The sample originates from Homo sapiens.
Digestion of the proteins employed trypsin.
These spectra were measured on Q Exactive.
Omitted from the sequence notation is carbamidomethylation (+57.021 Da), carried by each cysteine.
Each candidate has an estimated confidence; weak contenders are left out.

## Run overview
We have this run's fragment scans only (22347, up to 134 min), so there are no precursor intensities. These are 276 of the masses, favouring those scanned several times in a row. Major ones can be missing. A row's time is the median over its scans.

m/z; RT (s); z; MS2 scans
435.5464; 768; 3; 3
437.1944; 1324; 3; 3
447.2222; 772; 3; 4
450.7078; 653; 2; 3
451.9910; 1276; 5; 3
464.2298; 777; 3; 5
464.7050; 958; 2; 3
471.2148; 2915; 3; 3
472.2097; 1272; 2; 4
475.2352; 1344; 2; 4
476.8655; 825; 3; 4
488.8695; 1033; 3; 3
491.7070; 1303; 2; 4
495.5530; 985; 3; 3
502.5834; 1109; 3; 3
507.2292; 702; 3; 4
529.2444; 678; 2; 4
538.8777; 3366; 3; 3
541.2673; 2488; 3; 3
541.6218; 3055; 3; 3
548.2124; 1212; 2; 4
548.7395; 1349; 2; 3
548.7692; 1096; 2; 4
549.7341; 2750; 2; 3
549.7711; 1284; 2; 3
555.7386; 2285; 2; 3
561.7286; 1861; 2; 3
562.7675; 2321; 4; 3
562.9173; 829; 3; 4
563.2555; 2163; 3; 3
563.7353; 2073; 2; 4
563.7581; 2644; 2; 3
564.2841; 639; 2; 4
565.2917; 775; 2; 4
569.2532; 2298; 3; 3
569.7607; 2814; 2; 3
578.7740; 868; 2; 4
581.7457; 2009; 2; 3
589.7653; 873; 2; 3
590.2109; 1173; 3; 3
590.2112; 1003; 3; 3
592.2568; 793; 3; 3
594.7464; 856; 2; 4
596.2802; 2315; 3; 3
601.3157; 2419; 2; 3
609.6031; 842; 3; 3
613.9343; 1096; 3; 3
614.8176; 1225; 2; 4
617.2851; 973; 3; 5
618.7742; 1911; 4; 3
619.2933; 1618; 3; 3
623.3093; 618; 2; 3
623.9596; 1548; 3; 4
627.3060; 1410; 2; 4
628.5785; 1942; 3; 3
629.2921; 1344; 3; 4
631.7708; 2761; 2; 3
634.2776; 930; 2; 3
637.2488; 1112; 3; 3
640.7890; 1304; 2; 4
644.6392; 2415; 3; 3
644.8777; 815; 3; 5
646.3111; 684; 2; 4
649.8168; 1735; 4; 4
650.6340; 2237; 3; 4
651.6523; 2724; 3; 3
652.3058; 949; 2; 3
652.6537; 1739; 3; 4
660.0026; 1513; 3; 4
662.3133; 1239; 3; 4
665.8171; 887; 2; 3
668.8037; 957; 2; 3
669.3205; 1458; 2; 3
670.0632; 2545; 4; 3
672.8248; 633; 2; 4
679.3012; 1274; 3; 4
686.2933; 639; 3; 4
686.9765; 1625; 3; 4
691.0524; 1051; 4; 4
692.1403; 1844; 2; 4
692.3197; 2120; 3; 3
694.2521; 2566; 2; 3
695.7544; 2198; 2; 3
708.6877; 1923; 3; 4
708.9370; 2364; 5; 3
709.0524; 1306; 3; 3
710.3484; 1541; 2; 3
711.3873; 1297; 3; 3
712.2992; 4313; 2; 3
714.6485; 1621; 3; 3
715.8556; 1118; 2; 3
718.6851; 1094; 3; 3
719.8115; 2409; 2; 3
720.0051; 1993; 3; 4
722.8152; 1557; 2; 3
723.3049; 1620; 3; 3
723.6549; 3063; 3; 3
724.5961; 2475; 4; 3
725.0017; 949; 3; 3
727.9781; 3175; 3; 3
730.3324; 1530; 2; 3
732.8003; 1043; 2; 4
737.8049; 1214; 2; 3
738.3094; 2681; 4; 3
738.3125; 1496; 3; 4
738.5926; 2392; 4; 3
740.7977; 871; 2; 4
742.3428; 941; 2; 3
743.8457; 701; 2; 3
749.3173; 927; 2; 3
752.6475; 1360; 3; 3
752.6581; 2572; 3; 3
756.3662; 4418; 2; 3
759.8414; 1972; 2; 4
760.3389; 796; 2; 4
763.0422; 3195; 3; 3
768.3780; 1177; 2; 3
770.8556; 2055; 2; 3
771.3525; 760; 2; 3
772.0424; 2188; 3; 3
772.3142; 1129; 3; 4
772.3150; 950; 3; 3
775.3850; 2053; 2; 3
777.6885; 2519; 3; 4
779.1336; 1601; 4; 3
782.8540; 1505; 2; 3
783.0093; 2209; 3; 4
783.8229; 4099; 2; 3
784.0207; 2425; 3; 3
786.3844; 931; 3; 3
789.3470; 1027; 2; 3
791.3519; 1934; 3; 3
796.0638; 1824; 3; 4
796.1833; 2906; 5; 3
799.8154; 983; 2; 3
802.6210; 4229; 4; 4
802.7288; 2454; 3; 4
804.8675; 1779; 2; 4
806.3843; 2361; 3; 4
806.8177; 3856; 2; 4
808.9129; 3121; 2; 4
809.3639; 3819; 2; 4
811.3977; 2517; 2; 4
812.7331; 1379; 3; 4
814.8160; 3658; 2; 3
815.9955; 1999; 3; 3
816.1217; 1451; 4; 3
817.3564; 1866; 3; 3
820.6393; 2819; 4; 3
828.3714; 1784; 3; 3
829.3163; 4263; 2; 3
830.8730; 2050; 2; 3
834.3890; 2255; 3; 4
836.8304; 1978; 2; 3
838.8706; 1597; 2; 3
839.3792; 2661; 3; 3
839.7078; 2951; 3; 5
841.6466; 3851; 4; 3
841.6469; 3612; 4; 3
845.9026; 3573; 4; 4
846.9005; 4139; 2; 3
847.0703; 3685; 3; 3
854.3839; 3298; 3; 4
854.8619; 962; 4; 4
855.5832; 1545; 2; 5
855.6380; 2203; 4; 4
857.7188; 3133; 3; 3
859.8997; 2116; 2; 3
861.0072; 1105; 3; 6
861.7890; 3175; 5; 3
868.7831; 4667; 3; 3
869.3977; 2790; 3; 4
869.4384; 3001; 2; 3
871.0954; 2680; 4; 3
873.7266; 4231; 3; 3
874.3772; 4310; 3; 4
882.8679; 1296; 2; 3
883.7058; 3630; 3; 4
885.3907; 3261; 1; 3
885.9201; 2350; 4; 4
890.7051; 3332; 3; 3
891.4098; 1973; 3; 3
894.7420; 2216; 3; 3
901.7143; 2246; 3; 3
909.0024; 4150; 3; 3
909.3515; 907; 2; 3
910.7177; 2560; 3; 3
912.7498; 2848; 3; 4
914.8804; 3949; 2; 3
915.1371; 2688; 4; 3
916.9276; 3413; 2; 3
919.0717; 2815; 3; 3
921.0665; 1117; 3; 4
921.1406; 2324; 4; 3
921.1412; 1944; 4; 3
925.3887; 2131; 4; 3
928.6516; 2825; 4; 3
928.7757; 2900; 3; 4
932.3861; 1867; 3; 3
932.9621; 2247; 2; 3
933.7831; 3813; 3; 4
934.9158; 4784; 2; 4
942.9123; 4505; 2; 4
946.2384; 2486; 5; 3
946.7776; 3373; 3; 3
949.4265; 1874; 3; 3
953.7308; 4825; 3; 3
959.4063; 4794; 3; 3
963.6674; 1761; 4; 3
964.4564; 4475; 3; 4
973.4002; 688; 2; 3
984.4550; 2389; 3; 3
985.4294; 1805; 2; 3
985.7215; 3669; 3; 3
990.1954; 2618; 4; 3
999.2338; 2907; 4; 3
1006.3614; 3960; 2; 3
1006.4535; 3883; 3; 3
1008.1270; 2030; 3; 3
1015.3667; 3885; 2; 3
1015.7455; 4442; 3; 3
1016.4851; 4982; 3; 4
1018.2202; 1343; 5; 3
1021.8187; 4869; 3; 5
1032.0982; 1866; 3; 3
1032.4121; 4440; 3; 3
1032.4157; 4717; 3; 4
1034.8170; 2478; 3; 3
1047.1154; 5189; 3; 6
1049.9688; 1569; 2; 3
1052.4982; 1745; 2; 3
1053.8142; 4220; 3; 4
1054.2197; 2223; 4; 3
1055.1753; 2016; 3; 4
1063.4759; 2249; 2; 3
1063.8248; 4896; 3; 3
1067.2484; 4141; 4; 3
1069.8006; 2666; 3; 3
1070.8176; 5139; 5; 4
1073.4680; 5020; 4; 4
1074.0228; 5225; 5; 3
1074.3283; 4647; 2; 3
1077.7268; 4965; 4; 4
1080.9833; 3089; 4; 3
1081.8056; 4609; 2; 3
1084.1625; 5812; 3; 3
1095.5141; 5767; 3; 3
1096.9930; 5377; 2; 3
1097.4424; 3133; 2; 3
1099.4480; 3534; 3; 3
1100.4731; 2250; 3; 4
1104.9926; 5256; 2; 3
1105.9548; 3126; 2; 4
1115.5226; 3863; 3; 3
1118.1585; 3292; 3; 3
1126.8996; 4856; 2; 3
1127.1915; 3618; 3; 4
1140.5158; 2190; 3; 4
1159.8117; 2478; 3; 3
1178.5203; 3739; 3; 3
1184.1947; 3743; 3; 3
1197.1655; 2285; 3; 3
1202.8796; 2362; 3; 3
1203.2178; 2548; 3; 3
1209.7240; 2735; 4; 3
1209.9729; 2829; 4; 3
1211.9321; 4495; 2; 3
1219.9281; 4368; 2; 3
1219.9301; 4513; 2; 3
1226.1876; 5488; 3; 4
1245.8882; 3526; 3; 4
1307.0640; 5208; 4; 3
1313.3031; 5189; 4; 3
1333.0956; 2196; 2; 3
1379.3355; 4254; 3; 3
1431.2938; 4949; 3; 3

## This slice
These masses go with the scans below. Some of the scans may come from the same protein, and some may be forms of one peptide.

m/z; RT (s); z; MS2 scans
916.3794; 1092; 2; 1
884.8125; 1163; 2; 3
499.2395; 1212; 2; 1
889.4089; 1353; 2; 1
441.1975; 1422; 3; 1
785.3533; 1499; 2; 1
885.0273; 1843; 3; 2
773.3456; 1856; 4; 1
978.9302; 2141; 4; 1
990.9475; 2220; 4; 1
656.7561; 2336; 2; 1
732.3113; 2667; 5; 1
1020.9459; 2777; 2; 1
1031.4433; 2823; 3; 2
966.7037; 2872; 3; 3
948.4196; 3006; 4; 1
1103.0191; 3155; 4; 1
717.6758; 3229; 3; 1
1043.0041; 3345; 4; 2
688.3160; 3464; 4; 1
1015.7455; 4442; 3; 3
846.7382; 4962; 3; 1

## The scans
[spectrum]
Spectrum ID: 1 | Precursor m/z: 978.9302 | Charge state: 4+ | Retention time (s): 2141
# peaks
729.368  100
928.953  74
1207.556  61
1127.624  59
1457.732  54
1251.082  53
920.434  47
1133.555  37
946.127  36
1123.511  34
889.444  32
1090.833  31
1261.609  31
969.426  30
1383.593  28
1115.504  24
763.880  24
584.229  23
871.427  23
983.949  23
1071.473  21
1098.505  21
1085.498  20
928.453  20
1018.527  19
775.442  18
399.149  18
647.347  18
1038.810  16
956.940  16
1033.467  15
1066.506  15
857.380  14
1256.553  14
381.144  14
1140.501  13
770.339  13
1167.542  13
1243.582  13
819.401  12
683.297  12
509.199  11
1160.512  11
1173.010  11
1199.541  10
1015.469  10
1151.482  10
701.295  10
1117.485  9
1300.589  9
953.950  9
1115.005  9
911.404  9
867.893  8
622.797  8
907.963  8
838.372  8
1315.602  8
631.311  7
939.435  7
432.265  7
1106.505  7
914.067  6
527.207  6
Top candidate: EGETQGVAFEHESPADFQNSQS(ph)PVQDQDKSQLSGR
ID confidence: very likely
From: RNA-binding protein 6 (RBM6, P78332)
What each peak is:
647.347  y6
775.442  y7
1018.527  y9
1133.555  y10
1261.609  y11
631.311  y11++
1457.732  y13
729.368  y13++
1115.005  y19++
1256.553  y22++
1071.473  y28+++
1123.511  y30+++
701.295  b13++
1243.582  y11-H2O
622.797  y11-NH3++
763.880  y14-H3PO4++
867.893  y15-H2O++
871.427  y16-H3PO4++
911.404  y16-H2O++
928.453  y17-H3PO4++
1207.556  y22-H3PO4++
1251.082  y23-H3PO4++
1315.602  y24-H3PO4++
399.149  b4-H2O
527.207  b5-H2O
584.229  b6-H2O
683.297  b7-H2O
1383.593  b13-H2O

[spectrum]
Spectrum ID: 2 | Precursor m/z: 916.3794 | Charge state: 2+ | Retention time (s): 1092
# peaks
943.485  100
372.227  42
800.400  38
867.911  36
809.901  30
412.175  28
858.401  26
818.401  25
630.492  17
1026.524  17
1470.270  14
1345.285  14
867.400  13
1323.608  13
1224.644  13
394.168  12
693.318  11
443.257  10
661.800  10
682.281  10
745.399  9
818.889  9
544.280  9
Top candidate: SPGST(ph)PTT(ph)PTSSQAPQK
ID confidence: toss-up
Also possible: S(ph)PGSTPTT(ph)PTSSQAPQK (long shot); SPGS(ph)TPTT(ph)PTSSQAPQK (long shot)
The site of the modification is ambiguous.
From: Nuclear pore complex protein Nup214 (NUP214, P35658)
What each peak is for the first candidate:
372.227  y3
443.257  y4
745.399  y7
943.485  y9
661.800  y12++
1026.524  y10-H3PO4
1224.644  y12-H3PO4
412.175  b5-H3PO4
867.400  prec-H3PO4++

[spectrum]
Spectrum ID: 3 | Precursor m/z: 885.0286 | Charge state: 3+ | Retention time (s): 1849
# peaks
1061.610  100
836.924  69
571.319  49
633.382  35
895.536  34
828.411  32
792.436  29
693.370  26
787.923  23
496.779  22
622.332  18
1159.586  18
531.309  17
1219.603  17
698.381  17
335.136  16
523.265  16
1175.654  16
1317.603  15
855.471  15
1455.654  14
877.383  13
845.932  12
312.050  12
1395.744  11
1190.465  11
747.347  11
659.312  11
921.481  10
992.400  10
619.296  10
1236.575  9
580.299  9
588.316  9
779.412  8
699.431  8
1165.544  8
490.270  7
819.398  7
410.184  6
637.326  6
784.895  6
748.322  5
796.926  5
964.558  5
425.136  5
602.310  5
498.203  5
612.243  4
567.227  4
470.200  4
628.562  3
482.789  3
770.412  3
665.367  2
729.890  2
Top candidate: SGQHLVAVEEDAES(ph)EDEEEEDVK
ID confidence: near certain
From: Nucleophosmin (NPM1, P06748)
What each peak is:
619.296  y5
748.322  y6
877.383  y7
992.400  y8
410.184  b4
523.265  b5
622.332  b6
693.370  b7
792.436  b8
921.481  b9
1165.544  b11
1236.575  b12
1190.465  y10-H3PO4

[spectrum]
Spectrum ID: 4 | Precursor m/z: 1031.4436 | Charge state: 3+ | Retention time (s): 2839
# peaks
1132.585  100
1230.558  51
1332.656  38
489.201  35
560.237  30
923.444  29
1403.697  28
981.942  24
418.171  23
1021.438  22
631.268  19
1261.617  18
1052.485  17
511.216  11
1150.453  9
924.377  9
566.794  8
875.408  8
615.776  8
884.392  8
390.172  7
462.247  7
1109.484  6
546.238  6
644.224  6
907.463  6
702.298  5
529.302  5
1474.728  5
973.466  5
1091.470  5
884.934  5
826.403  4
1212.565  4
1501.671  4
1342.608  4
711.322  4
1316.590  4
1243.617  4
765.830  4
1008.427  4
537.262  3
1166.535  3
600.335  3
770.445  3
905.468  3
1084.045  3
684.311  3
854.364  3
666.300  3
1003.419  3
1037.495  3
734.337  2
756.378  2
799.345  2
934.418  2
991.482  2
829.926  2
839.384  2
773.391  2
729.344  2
Top candidate: unidentified

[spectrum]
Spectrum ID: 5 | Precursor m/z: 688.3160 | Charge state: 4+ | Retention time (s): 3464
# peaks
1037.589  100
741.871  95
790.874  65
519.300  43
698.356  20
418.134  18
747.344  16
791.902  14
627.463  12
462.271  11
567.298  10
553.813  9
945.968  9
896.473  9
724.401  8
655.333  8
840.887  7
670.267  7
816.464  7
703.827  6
Top candidate: (ac)-MEDLDQSPLVSSSDS(ph)PPRPQPAFK
ID confidence: likely
Also possible: (ac)-MEDLDQSPLVSSS(ph)DSPPRPQPAFK (long shot)
The site of the modification is ambiguous.
From: Reticulon-4 (RTN4, Q9NQC3)
What each peak is for the first candidate:
462.271  y4
1037.589  y9
519.300  y9++
703.827  y12++
747.344  y13++
553.813  y10-H3PO4++
698.356  y13-H3PO4++
741.871  y14-H3PO4++
896.473  y17-H3PO4++

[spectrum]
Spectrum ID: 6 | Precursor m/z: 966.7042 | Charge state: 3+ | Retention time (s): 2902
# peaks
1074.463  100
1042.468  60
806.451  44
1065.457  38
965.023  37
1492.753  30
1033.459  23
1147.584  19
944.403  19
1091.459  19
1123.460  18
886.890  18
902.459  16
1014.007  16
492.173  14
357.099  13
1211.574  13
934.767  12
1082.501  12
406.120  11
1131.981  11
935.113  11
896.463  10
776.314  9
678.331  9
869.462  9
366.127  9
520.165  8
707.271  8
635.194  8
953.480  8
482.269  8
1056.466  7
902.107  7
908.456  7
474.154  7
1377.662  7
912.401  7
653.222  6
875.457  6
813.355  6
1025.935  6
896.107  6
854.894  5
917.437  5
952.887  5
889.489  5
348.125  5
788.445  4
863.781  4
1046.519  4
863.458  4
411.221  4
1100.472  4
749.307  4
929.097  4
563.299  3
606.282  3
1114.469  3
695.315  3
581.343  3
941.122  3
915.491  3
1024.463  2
Top candidate: DGDSYDPYDFS(ph)DTEEEM(ox)PQVHTPK
ID confidence: likely
Also possible: DGDSYDPYDFSDT(ph)EEEM(ox)PQVHTPK (long shot)
The site of the modification is ambiguous.
From: DNA replication licensing factor MCM3 (MCM3, P25205)
What each peak is for the first candidate:
482.269  y4
581.343  y5
806.451  y7
953.480  y8
1211.574  y10
606.282  y10++
1123.460  y18++
788.445  y7-H2O
889.489  y8-CH4SO
1377.662  y12-CH4SO
813.355  y14-H3PO4++
886.890  y15-H3PO4++
944.403  y16-H3PO4++
1025.935  y17-H3PO4++
1074.463  y18-H3PO4++
1091.459  y18-CH4SO++
1114.469  y18-H2O++
1131.981  y19-H3PO4++
357.099  b4-H2O
520.165  b5-H2O
635.194  b6-H2O
366.127  int(DSY)

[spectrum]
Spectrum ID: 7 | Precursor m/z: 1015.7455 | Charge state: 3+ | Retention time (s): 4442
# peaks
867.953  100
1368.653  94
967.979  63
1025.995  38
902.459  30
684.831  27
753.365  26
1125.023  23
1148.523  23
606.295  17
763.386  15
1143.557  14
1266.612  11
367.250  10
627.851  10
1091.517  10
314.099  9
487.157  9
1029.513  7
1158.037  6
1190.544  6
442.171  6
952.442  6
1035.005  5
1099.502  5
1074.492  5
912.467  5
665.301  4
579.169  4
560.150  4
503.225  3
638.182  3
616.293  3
Top candidate: (ac)-MEDSM(ox)DMDMS(ph)PLRPQNYLFGCELK
ID confidence: toss-up
Also possible: (ac)-MEDSMDM(ox)DMS(ph)PLRPQNYLFGCELK (long shot); (ac)-M(ox)EDSMDMDMS(ph)PLRPQNYLFGCELK (long shot)
The site of the modification is ambiguous.
From: Nucleophosmin (NPM1, P06748)
What each peak is for the first candidate:
606.295  y5
753.365  y6
1029.513  y8
1143.557  y9
867.953  y14++
1074.492  y17++
487.157  b4-H2O
503.225  int(PQNY)
763.386  int(PQNYLF)

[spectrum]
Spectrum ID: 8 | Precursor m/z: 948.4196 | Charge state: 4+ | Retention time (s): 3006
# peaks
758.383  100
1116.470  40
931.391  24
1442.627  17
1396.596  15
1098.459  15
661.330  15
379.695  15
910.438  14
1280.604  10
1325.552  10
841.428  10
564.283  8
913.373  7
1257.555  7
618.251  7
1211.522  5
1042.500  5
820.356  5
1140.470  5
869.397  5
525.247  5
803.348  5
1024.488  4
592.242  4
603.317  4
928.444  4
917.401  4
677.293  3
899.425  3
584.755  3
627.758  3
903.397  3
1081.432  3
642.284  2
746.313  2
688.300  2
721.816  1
Top candidate: GQPGNAYDGAGQPSAAYLSM(ox)SQGAVANANST(ph)PPPYER
ID confidence: likely
Also possible: GQPGNAYDGAGQPSAAYLSM(ox)SQGAVANANS(ph)TPPPYER (long shot)
The site of the modification is ambiguous.
From: RNA-binding protein 14 (RBM14, Q96PK6)
What each peak is for the first candidate:
564.283  y4
661.330  y5
758.383  y6
379.695  y6++
1140.470  y9
1211.522  y10
1325.552  y11
1396.596  y12
525.247  b6
688.300  b7
931.391  b10
1116.470  b12
1442.627  b16
841.428  y7-H3PO4
928.444  y8-H3PO4
1042.500  y9-H3PO4
913.373  b10-H2O
1098.459  b12-H2O
903.397  a10
603.317  int(PSAAYL)
618.251  int(PGNAYD)

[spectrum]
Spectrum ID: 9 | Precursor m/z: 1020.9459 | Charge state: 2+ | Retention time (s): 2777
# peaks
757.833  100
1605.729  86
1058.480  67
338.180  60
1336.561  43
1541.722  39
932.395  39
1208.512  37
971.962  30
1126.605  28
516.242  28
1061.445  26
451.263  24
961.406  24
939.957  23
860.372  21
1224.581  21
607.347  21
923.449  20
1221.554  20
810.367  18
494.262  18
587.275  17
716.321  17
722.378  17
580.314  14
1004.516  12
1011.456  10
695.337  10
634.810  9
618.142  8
Top candidate: SHILEDDENS(ph)VDISM(ox)LK
ID confidence: near certain
From: WD repeat and HMG-box DNA-binding protein 1 (WDHD1, O75717)
What each peak is:
494.262  y4
607.347  y5
722.378  y6
338.180  b3
451.263  b4
580.314  b5
695.337  b6
810.367  b7
1004.516  y9-H3PO4
1605.729  y14-H3PO4
1221.554  b11-H3PO4
1336.561  b12-H3PO4
971.962  prec-H3PO4++

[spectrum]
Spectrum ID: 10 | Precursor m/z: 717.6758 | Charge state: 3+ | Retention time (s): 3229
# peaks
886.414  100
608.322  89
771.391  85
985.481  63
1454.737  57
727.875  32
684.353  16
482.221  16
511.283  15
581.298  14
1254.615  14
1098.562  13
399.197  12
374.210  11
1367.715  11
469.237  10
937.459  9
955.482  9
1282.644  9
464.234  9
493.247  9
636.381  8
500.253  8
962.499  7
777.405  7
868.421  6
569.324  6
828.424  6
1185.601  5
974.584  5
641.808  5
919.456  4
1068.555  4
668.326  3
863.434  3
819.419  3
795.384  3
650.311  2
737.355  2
Top candidate: PTEATVSLS(ph)SLVDYPHQAR
ID confidence: very likely
From: Rho GTPase-activating protein 45 (ARHGAP45, Q92619)
What each peak is:
374.210  y3
511.283  y4
608.322  y5
771.391  y6
886.414  y7
985.481  y8
493.247  y8++
1098.562  y9
1185.601  y10
868.421  y7-H2O
1254.615  y11-H3PO4
1367.715  y12-H3PO4
684.353  y12-H3PO4++
1454.737  y13-H3PO4
727.875  y13-H3PO4++
777.405  y14-H3PO4++
863.434  y16-H3PO4++
482.221  b5-H2O
581.298  b6-H2O
668.326  b7-H2O
955.482  b10-H3PO4
1068.555  b11-H3PO4
1282.644  b13-H3PO4

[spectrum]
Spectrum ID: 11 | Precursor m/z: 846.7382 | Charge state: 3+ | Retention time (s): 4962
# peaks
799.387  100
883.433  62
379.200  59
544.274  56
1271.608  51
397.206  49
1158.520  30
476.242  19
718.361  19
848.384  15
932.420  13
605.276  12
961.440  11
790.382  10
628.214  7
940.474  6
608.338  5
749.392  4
Top candidate: (ac)-ALTSFLPAPTQLS(ph)QDQLEAEEK
ID confidence: very likely
From: SNW domain-containing protein 1 (SNW1, Q13573)
What each peak is:
476.242  y4
605.276  y5
718.361  y6
961.440  y8
848.384  y14++
932.420  y16++
1158.520  y10-H3PO4
1271.608  y11-H3PO4
799.387  y14-H3PO4++
883.433  y16-H3PO4++
397.206  b4-H2O
544.274  b5-H2O
608.338  int(PAPTQL)

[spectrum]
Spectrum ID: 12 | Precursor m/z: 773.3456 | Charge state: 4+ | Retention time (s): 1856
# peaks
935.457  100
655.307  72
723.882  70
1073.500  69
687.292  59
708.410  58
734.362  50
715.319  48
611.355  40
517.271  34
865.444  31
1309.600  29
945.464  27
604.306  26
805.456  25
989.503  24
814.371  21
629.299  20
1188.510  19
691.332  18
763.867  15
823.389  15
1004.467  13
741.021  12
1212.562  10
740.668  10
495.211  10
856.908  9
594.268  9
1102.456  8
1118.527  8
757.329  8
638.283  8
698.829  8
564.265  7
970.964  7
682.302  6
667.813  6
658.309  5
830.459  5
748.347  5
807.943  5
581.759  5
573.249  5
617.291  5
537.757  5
Top candidate: STLESEKPGS(ph)PEAAETSPPSNIIDHCEK
ID confidence: long shot
Also possible: STLES(ph)EKPGSPEAAETSPPSNIIDHCEK (long shot); S(ph)TLESEKPGSPEAAETSPPSNIIDHCEK (long shot); ST(ph)LESEKPGSPEAAETSPPSNIIDHCEK (long shot)
The site of the modification is ambiguous.
From: Remodeling and spacing factor 1 (RSF1, Q96T23), if the peptide is right
What each peak is for the first candidate:
573.249  y4
1212.562  y10
1309.600  y11
655.307  y11++
698.829  y12++
748.347  b15-H3PO4++

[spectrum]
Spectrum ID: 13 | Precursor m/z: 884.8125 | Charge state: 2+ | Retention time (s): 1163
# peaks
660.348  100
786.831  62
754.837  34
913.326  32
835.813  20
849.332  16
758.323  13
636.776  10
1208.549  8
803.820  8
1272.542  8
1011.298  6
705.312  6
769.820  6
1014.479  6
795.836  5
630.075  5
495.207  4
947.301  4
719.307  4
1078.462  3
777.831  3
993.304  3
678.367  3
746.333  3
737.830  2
Top candidate: YHGHS(ph)M(ox)SDPGVS(ph)YR
ID confidence: toss-up
Also possible: YHGHSM(ox)S(ph)DPGVS(ph)YR (long shot)
The site of the modification is ambiguous.
From: Pyruvate dehydrogenase E1 component subunit alpha, somatic form, mitochondrial (PDHA1, P08559) (or a close relative), if the peptide is right
What each peak is for the first candidate:
758.323  y6
495.207  b4
1011.298  b8
660.348  y6-H3PO4
913.326  b8-H3PO4
947.301  b8-CH4SO
993.304  b8-H2O
835.813  prec-H3PO4++

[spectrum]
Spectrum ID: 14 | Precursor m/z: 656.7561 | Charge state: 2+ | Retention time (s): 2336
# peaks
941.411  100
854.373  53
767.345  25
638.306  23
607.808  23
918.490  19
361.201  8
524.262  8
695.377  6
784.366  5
Top candidate: GS(ph)FSSENYWR
ID confidence: near certain
From: RNA demethylase ALKBH5 (ALKBH5, Q6P6C2)
What each peak is:
361.201  y2
524.262  y3
638.306  y4
767.345  y5
854.373  y6
941.411  y7

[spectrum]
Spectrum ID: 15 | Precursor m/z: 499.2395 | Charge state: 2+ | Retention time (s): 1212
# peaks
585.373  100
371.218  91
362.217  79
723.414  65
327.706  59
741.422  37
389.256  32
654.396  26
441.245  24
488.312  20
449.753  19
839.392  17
Top candidate: ASSS(ph)PVTLR
ID confidence: near certain
From: Src-like-adapter (SLA, Q13239)
What each peak is:
389.256  y3
488.312  y4
585.373  y5
839.392  y7
654.396  y6-H3PO4
327.706  y6-H3PO4++
741.422  y7-H3PO4
371.218  y7-H3PO4++

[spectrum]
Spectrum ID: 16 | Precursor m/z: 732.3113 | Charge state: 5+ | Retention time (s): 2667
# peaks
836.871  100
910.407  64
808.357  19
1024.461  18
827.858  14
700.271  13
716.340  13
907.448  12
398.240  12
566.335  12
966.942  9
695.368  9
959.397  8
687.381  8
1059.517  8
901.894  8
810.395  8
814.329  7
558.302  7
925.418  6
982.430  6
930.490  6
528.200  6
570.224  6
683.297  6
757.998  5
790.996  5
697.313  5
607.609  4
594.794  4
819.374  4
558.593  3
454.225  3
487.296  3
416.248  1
Top candidate: KPATPAEDDEDDDIDLFGS(ph)DNEEEDKEAAQLR
ID confidence: near certain
From: Elongation factor 1-delta (EEF1D, P29692)
What each peak is:
487.296  y4
687.381  y6
930.490  y8
594.794  y10++
716.340  y12++
959.397  y16++
398.240  b4
566.335  b6
695.368  b7
810.395  b8
925.418  b9
700.271  b13++
814.329  b15++
808.357  y14-H3PO4++
836.871  y15-H3PO4++
910.407  y16-H3PO4++
966.942  y17-H3PO4++
1024.461  y18-H3PO4++

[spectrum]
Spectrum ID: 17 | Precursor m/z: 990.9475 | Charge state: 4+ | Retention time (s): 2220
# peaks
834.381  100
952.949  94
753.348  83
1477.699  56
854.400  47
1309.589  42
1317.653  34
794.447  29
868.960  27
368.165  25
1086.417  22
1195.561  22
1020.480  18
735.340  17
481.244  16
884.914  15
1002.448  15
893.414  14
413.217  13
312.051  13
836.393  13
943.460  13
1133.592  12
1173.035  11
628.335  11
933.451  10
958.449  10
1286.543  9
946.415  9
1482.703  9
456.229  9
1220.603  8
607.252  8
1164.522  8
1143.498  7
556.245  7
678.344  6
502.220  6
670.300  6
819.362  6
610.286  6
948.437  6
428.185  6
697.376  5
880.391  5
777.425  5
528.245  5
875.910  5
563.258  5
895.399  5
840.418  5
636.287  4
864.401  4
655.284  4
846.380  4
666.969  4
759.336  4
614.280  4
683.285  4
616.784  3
Top candidate: QVPVM(ox)QGTGMQGASIQGGSQPGGFS(ph)PGQNQVTPQDHEK
ID confidence: toss-up
From: Cleavage stimulation factor subunit 2 (CSTF2, P33240), if the peptide is right
What each peak is:
413.217  y3
528.245  y4
753.348  y6
854.400  y7
1195.561  y10
1477.699  y13
735.340  y6-H2O
836.393  y7-H2O
875.910  y16-H3PO4++
952.949  y18-H3PO4++
428.185  int(GQNQ)

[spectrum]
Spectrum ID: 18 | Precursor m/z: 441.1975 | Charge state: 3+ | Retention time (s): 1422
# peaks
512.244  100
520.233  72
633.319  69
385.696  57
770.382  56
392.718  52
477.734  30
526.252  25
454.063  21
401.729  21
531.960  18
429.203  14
Top candidate: SLS(ph)PSHLTEDR
ID confidence: near certain
From: Zinc finger CCCH domain-containing protein 13 (ZC3H13, Q5T200)
What each peak is:
520.233  y4
633.319  y5
770.382  y6
385.696  y6++
429.203  y7++
477.734  y8++
512.244  y9-H3PO4++

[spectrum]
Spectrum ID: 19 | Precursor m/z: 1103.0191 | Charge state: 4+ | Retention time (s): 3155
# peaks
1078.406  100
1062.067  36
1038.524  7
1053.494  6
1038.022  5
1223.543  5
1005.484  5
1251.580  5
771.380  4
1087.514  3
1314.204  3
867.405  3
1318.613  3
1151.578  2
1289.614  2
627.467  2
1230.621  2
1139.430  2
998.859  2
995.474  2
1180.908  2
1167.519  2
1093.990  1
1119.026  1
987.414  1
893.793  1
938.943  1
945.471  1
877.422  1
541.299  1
Top candidate: TGSSLLKEEEEDGQEGS(ph)IHNLPLVTSQRPFYDGPM(ox)PTPR via the M+1 peak
ID confidence: long shot
Also possible: TGSS(ph)LLKEEEEDGQEGSIHNLPLVTSQRPFYDGPM(ox)PTPR via the M+1 peak (long shot); TGS(ph)SLLKEEEEDGQEGSIHNLPLVTSQRPFYDGPM(ox)PTPR via the M+1 peak (long shot); T(ph)GSSLLKEEEEDGQEGSIHNLPLVTSQRPFYDGPM(ox)PTPR via the M+1 peak (long shot)
The site of the modification is ambiguous.
From: WD repeat and HMG-box DNA-binding protein 1 (WDHD1, O75717), if the peptide is right
What each peak is for the first candidate:
771.380  y7
1038.022  y18++
1151.578  y20++
945.471  b9
1318.613  b12
1167.519  b21++
541.299  b6-H2O
1038.524  y18++ 13C

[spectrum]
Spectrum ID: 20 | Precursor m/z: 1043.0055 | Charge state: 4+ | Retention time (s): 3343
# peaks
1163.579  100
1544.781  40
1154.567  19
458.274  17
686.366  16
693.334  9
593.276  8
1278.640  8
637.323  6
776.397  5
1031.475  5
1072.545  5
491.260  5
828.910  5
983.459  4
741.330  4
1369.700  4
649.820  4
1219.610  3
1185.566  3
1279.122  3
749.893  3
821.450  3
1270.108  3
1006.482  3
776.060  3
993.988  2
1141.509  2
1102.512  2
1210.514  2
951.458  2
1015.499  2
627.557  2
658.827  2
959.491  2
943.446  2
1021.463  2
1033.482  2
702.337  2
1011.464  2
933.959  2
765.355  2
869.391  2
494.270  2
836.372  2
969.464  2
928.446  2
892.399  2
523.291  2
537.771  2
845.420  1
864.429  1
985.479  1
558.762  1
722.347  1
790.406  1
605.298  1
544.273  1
Top candidate: S(ph)PPVQPHT(ph)PVTISLGTAPSLQNNQPVEFNHAINYVNK
ID confidence: likely
Also possible: S(ph)PPVQPHTPVT(ph)ISLGTAPSLQNNQPVEFNHAINYVNK (long shot); S(ph)PPVQPHTPVTIS(ph)LGTAPSLQNNQPVEFNHAINYVNK (long shot)
The site of the modification is ambiguous.
From: Paired amphipathic helix protein Sin3a (SIN3A, Q96ST3)
What each peak is for the first candidate:
523.291  y4
637.323  y5
821.450  y7
1072.545  y9
1219.610  y10
1544.781  y13
1163.579  y20++
776.060  y20+++
836.372  b15++
1006.482  y17-NH3++
1154.567  y20-H2O++
1369.700  y25-NH3++
491.260  b5-H3PO4
1102.512  b10-H3PO4
658.827  b12-H3PO4++
702.337  b13-H3PO4++
776.397  y20+++ 13C

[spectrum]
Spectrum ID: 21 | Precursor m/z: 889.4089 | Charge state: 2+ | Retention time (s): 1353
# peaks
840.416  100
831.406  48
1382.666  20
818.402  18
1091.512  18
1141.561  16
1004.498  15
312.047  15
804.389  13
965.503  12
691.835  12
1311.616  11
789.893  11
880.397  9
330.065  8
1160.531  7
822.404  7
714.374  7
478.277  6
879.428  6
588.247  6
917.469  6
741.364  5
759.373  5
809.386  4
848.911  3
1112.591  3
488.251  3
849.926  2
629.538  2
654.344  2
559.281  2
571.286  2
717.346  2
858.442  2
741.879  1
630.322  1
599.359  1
Top candidate: TPVAS(ph)THSISSAATPDR
ID confidence: likely
Also possible: TPVAST(ph)HSISSAATPDR (long shot)
The site of the modification is ambiguous.
From: MAP/microtubule affinity-regulating kinase 3 (MARK3, P27448)
What each peak is for the first candidate:
488.251  y4
559.281  y5
630.322  y6
717.346  y7
804.389  y8
917.469  y9
1004.498  y10
1141.561  y11
571.286  y11++
1311.616  y13-H3PO4
1382.666  y14-H3PO4
691.835  y14-H3PO4++
741.364  y15-H3PO4++
789.893  y16-H3PO4++
840.416  prec-H3PO4++
880.397  prec-H2O++

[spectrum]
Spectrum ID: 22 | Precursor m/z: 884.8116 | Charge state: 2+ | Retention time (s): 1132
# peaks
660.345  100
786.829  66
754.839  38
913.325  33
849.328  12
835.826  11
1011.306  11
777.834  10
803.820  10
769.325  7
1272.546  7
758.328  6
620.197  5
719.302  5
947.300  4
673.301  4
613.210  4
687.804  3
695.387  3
Top candidate: YHGHS(ph)M(ox)SDPGVS(ph)YR
ID confidence: long shot
Also possible: YHGHSM(ox)S(ph)DPGVS(ph)YR (long shot)
The site of the modification is ambiguous.
From: Pyruvate dehydrogenase E1 component subunit alpha, somatic form, mitochondrial (PDHA1, P08559) (or a close relative), if the peptide is right
What each peak is for the first candidate:
758.328  y6
1011.306  b8
660.345  y6-H3PO4
913.325  b8-H3PO4
947.300  b8-CH4SO
835.826  prec-H3PO4++

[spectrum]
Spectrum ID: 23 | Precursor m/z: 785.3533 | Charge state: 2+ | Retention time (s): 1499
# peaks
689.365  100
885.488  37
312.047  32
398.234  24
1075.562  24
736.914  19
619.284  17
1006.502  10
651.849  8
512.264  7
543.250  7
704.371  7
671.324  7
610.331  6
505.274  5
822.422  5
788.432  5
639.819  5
Top candidate: SAQGSSS(ph)PVPSMVQK
ID confidence: toss-up
Also possible: SAQGS(ph)SSPVPSMVQK (long shot); SAQGSS(ph)SPVPSMVQK (long shot)
The site of the modification is ambiguous.
From: Nuclear pore complex protein Nup214 (NUP214, P35658)
What each peak is for the first candidate:
505.274  y4
689.365  y6
788.432  y7
885.488  y8

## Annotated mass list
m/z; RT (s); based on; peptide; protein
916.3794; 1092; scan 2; SPGST(ph)PTT(ph)PTSSQAPQK (site uncertain); NUP214
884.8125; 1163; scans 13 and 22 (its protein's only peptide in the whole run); YHGHS(ph)M(ox)SDPGVS(ph)YR (only a guess); PDHA1 (or a close relative), if the peptide is right (rests on one peptide)
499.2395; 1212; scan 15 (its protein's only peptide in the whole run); ASSS(ph)PVTLR; SLA (rests on one peptide)
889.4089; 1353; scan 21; TPVAS(ph)THSISSAATPDR (site uncertain); MARK3
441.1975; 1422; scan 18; SLS(ph)PSHLTEDR; ZC3H13
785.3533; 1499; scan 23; SAQGSSS(ph)PVPSMVQK (site uncertain); NUP214
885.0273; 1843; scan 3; SGQHLVAVEEDAES(ph)EDEEEEDVK; NPM1
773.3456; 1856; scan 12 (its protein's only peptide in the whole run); STLESEKPGS(ph)PEAAETSPPSNIIDHCEK (only a guess); RSF1, if the peptide is right (rests on one peptide)
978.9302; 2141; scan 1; EGETQGVAFEHESPADFQNSQS(ph)PVQDQDKSQLSGR; RBM6
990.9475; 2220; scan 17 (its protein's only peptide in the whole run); QVPVM(ox)QGTGMQGASIQGGSQPGGFS(ph)PGQNQVTPQDHEK (uncertain); CSTF2, if the peptide is right (rests on one peptide)
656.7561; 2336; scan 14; GS(ph)FSSENYWR; ALKBH5
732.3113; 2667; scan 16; KPATPAEDDEDDDIDLFGS(ph)DNEEEDKEAAQLR; EEF1D
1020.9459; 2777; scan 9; SHILEDDENS(ph)VDISM(ox)LK; WDHD1
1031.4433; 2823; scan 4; unknown; -
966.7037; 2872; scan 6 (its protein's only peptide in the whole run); DGDSYDPYDFS(ph)DTEEEM(ox)PQVHTPK (site uncertain); MCM3 (rests on one peptide)
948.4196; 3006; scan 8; GQPGNAYDGAGQPSAAYLSM(ox)SQGAVANANST(ph)PPPYER (site uncertain); RBM14
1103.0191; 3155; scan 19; TGSSLLKEEEEDGQEGS(ph)IHNLPLVTSQRPFYDGPM(ox)PTPR via the M+1 peak (only a guess); WDHD1, if the peptide is right
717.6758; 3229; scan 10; PTEATVSLS(ph)SLVDYPHQAR; ARHGAP45
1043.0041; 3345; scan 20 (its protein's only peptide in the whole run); S(ph)PPVQPHT(ph)PVTISLGTAPSLQNNQPVEFNHAINYVNK (site uncertain); SIN3A (rests on one peptide)
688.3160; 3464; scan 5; (ac)-MEDLDQSPLVSSSDS(ph)PPRPQPAFK (site uncertain); RTN4
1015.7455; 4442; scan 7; (ac)-MEDSM(ox)DMDMS(ph)PLRPQNYLFGCELK (site uncertain); NPM1
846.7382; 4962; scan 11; (ac)-ALTSFLPAPTQLS(ph)QDQLEAEEK; SNW1

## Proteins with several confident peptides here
- Scans 2 and 23: 2 peptides of Nuclear pore complex protein Nup214 (NUP214, P35658). These scans cover residues 430-446 and 651-665 of its 2090 residues.
- Scans 3 and 7: 2 peptides of Nucleophosmin (NPM1, P06748). These scans cover residues 1-24 and 112-134 of its 294 residues.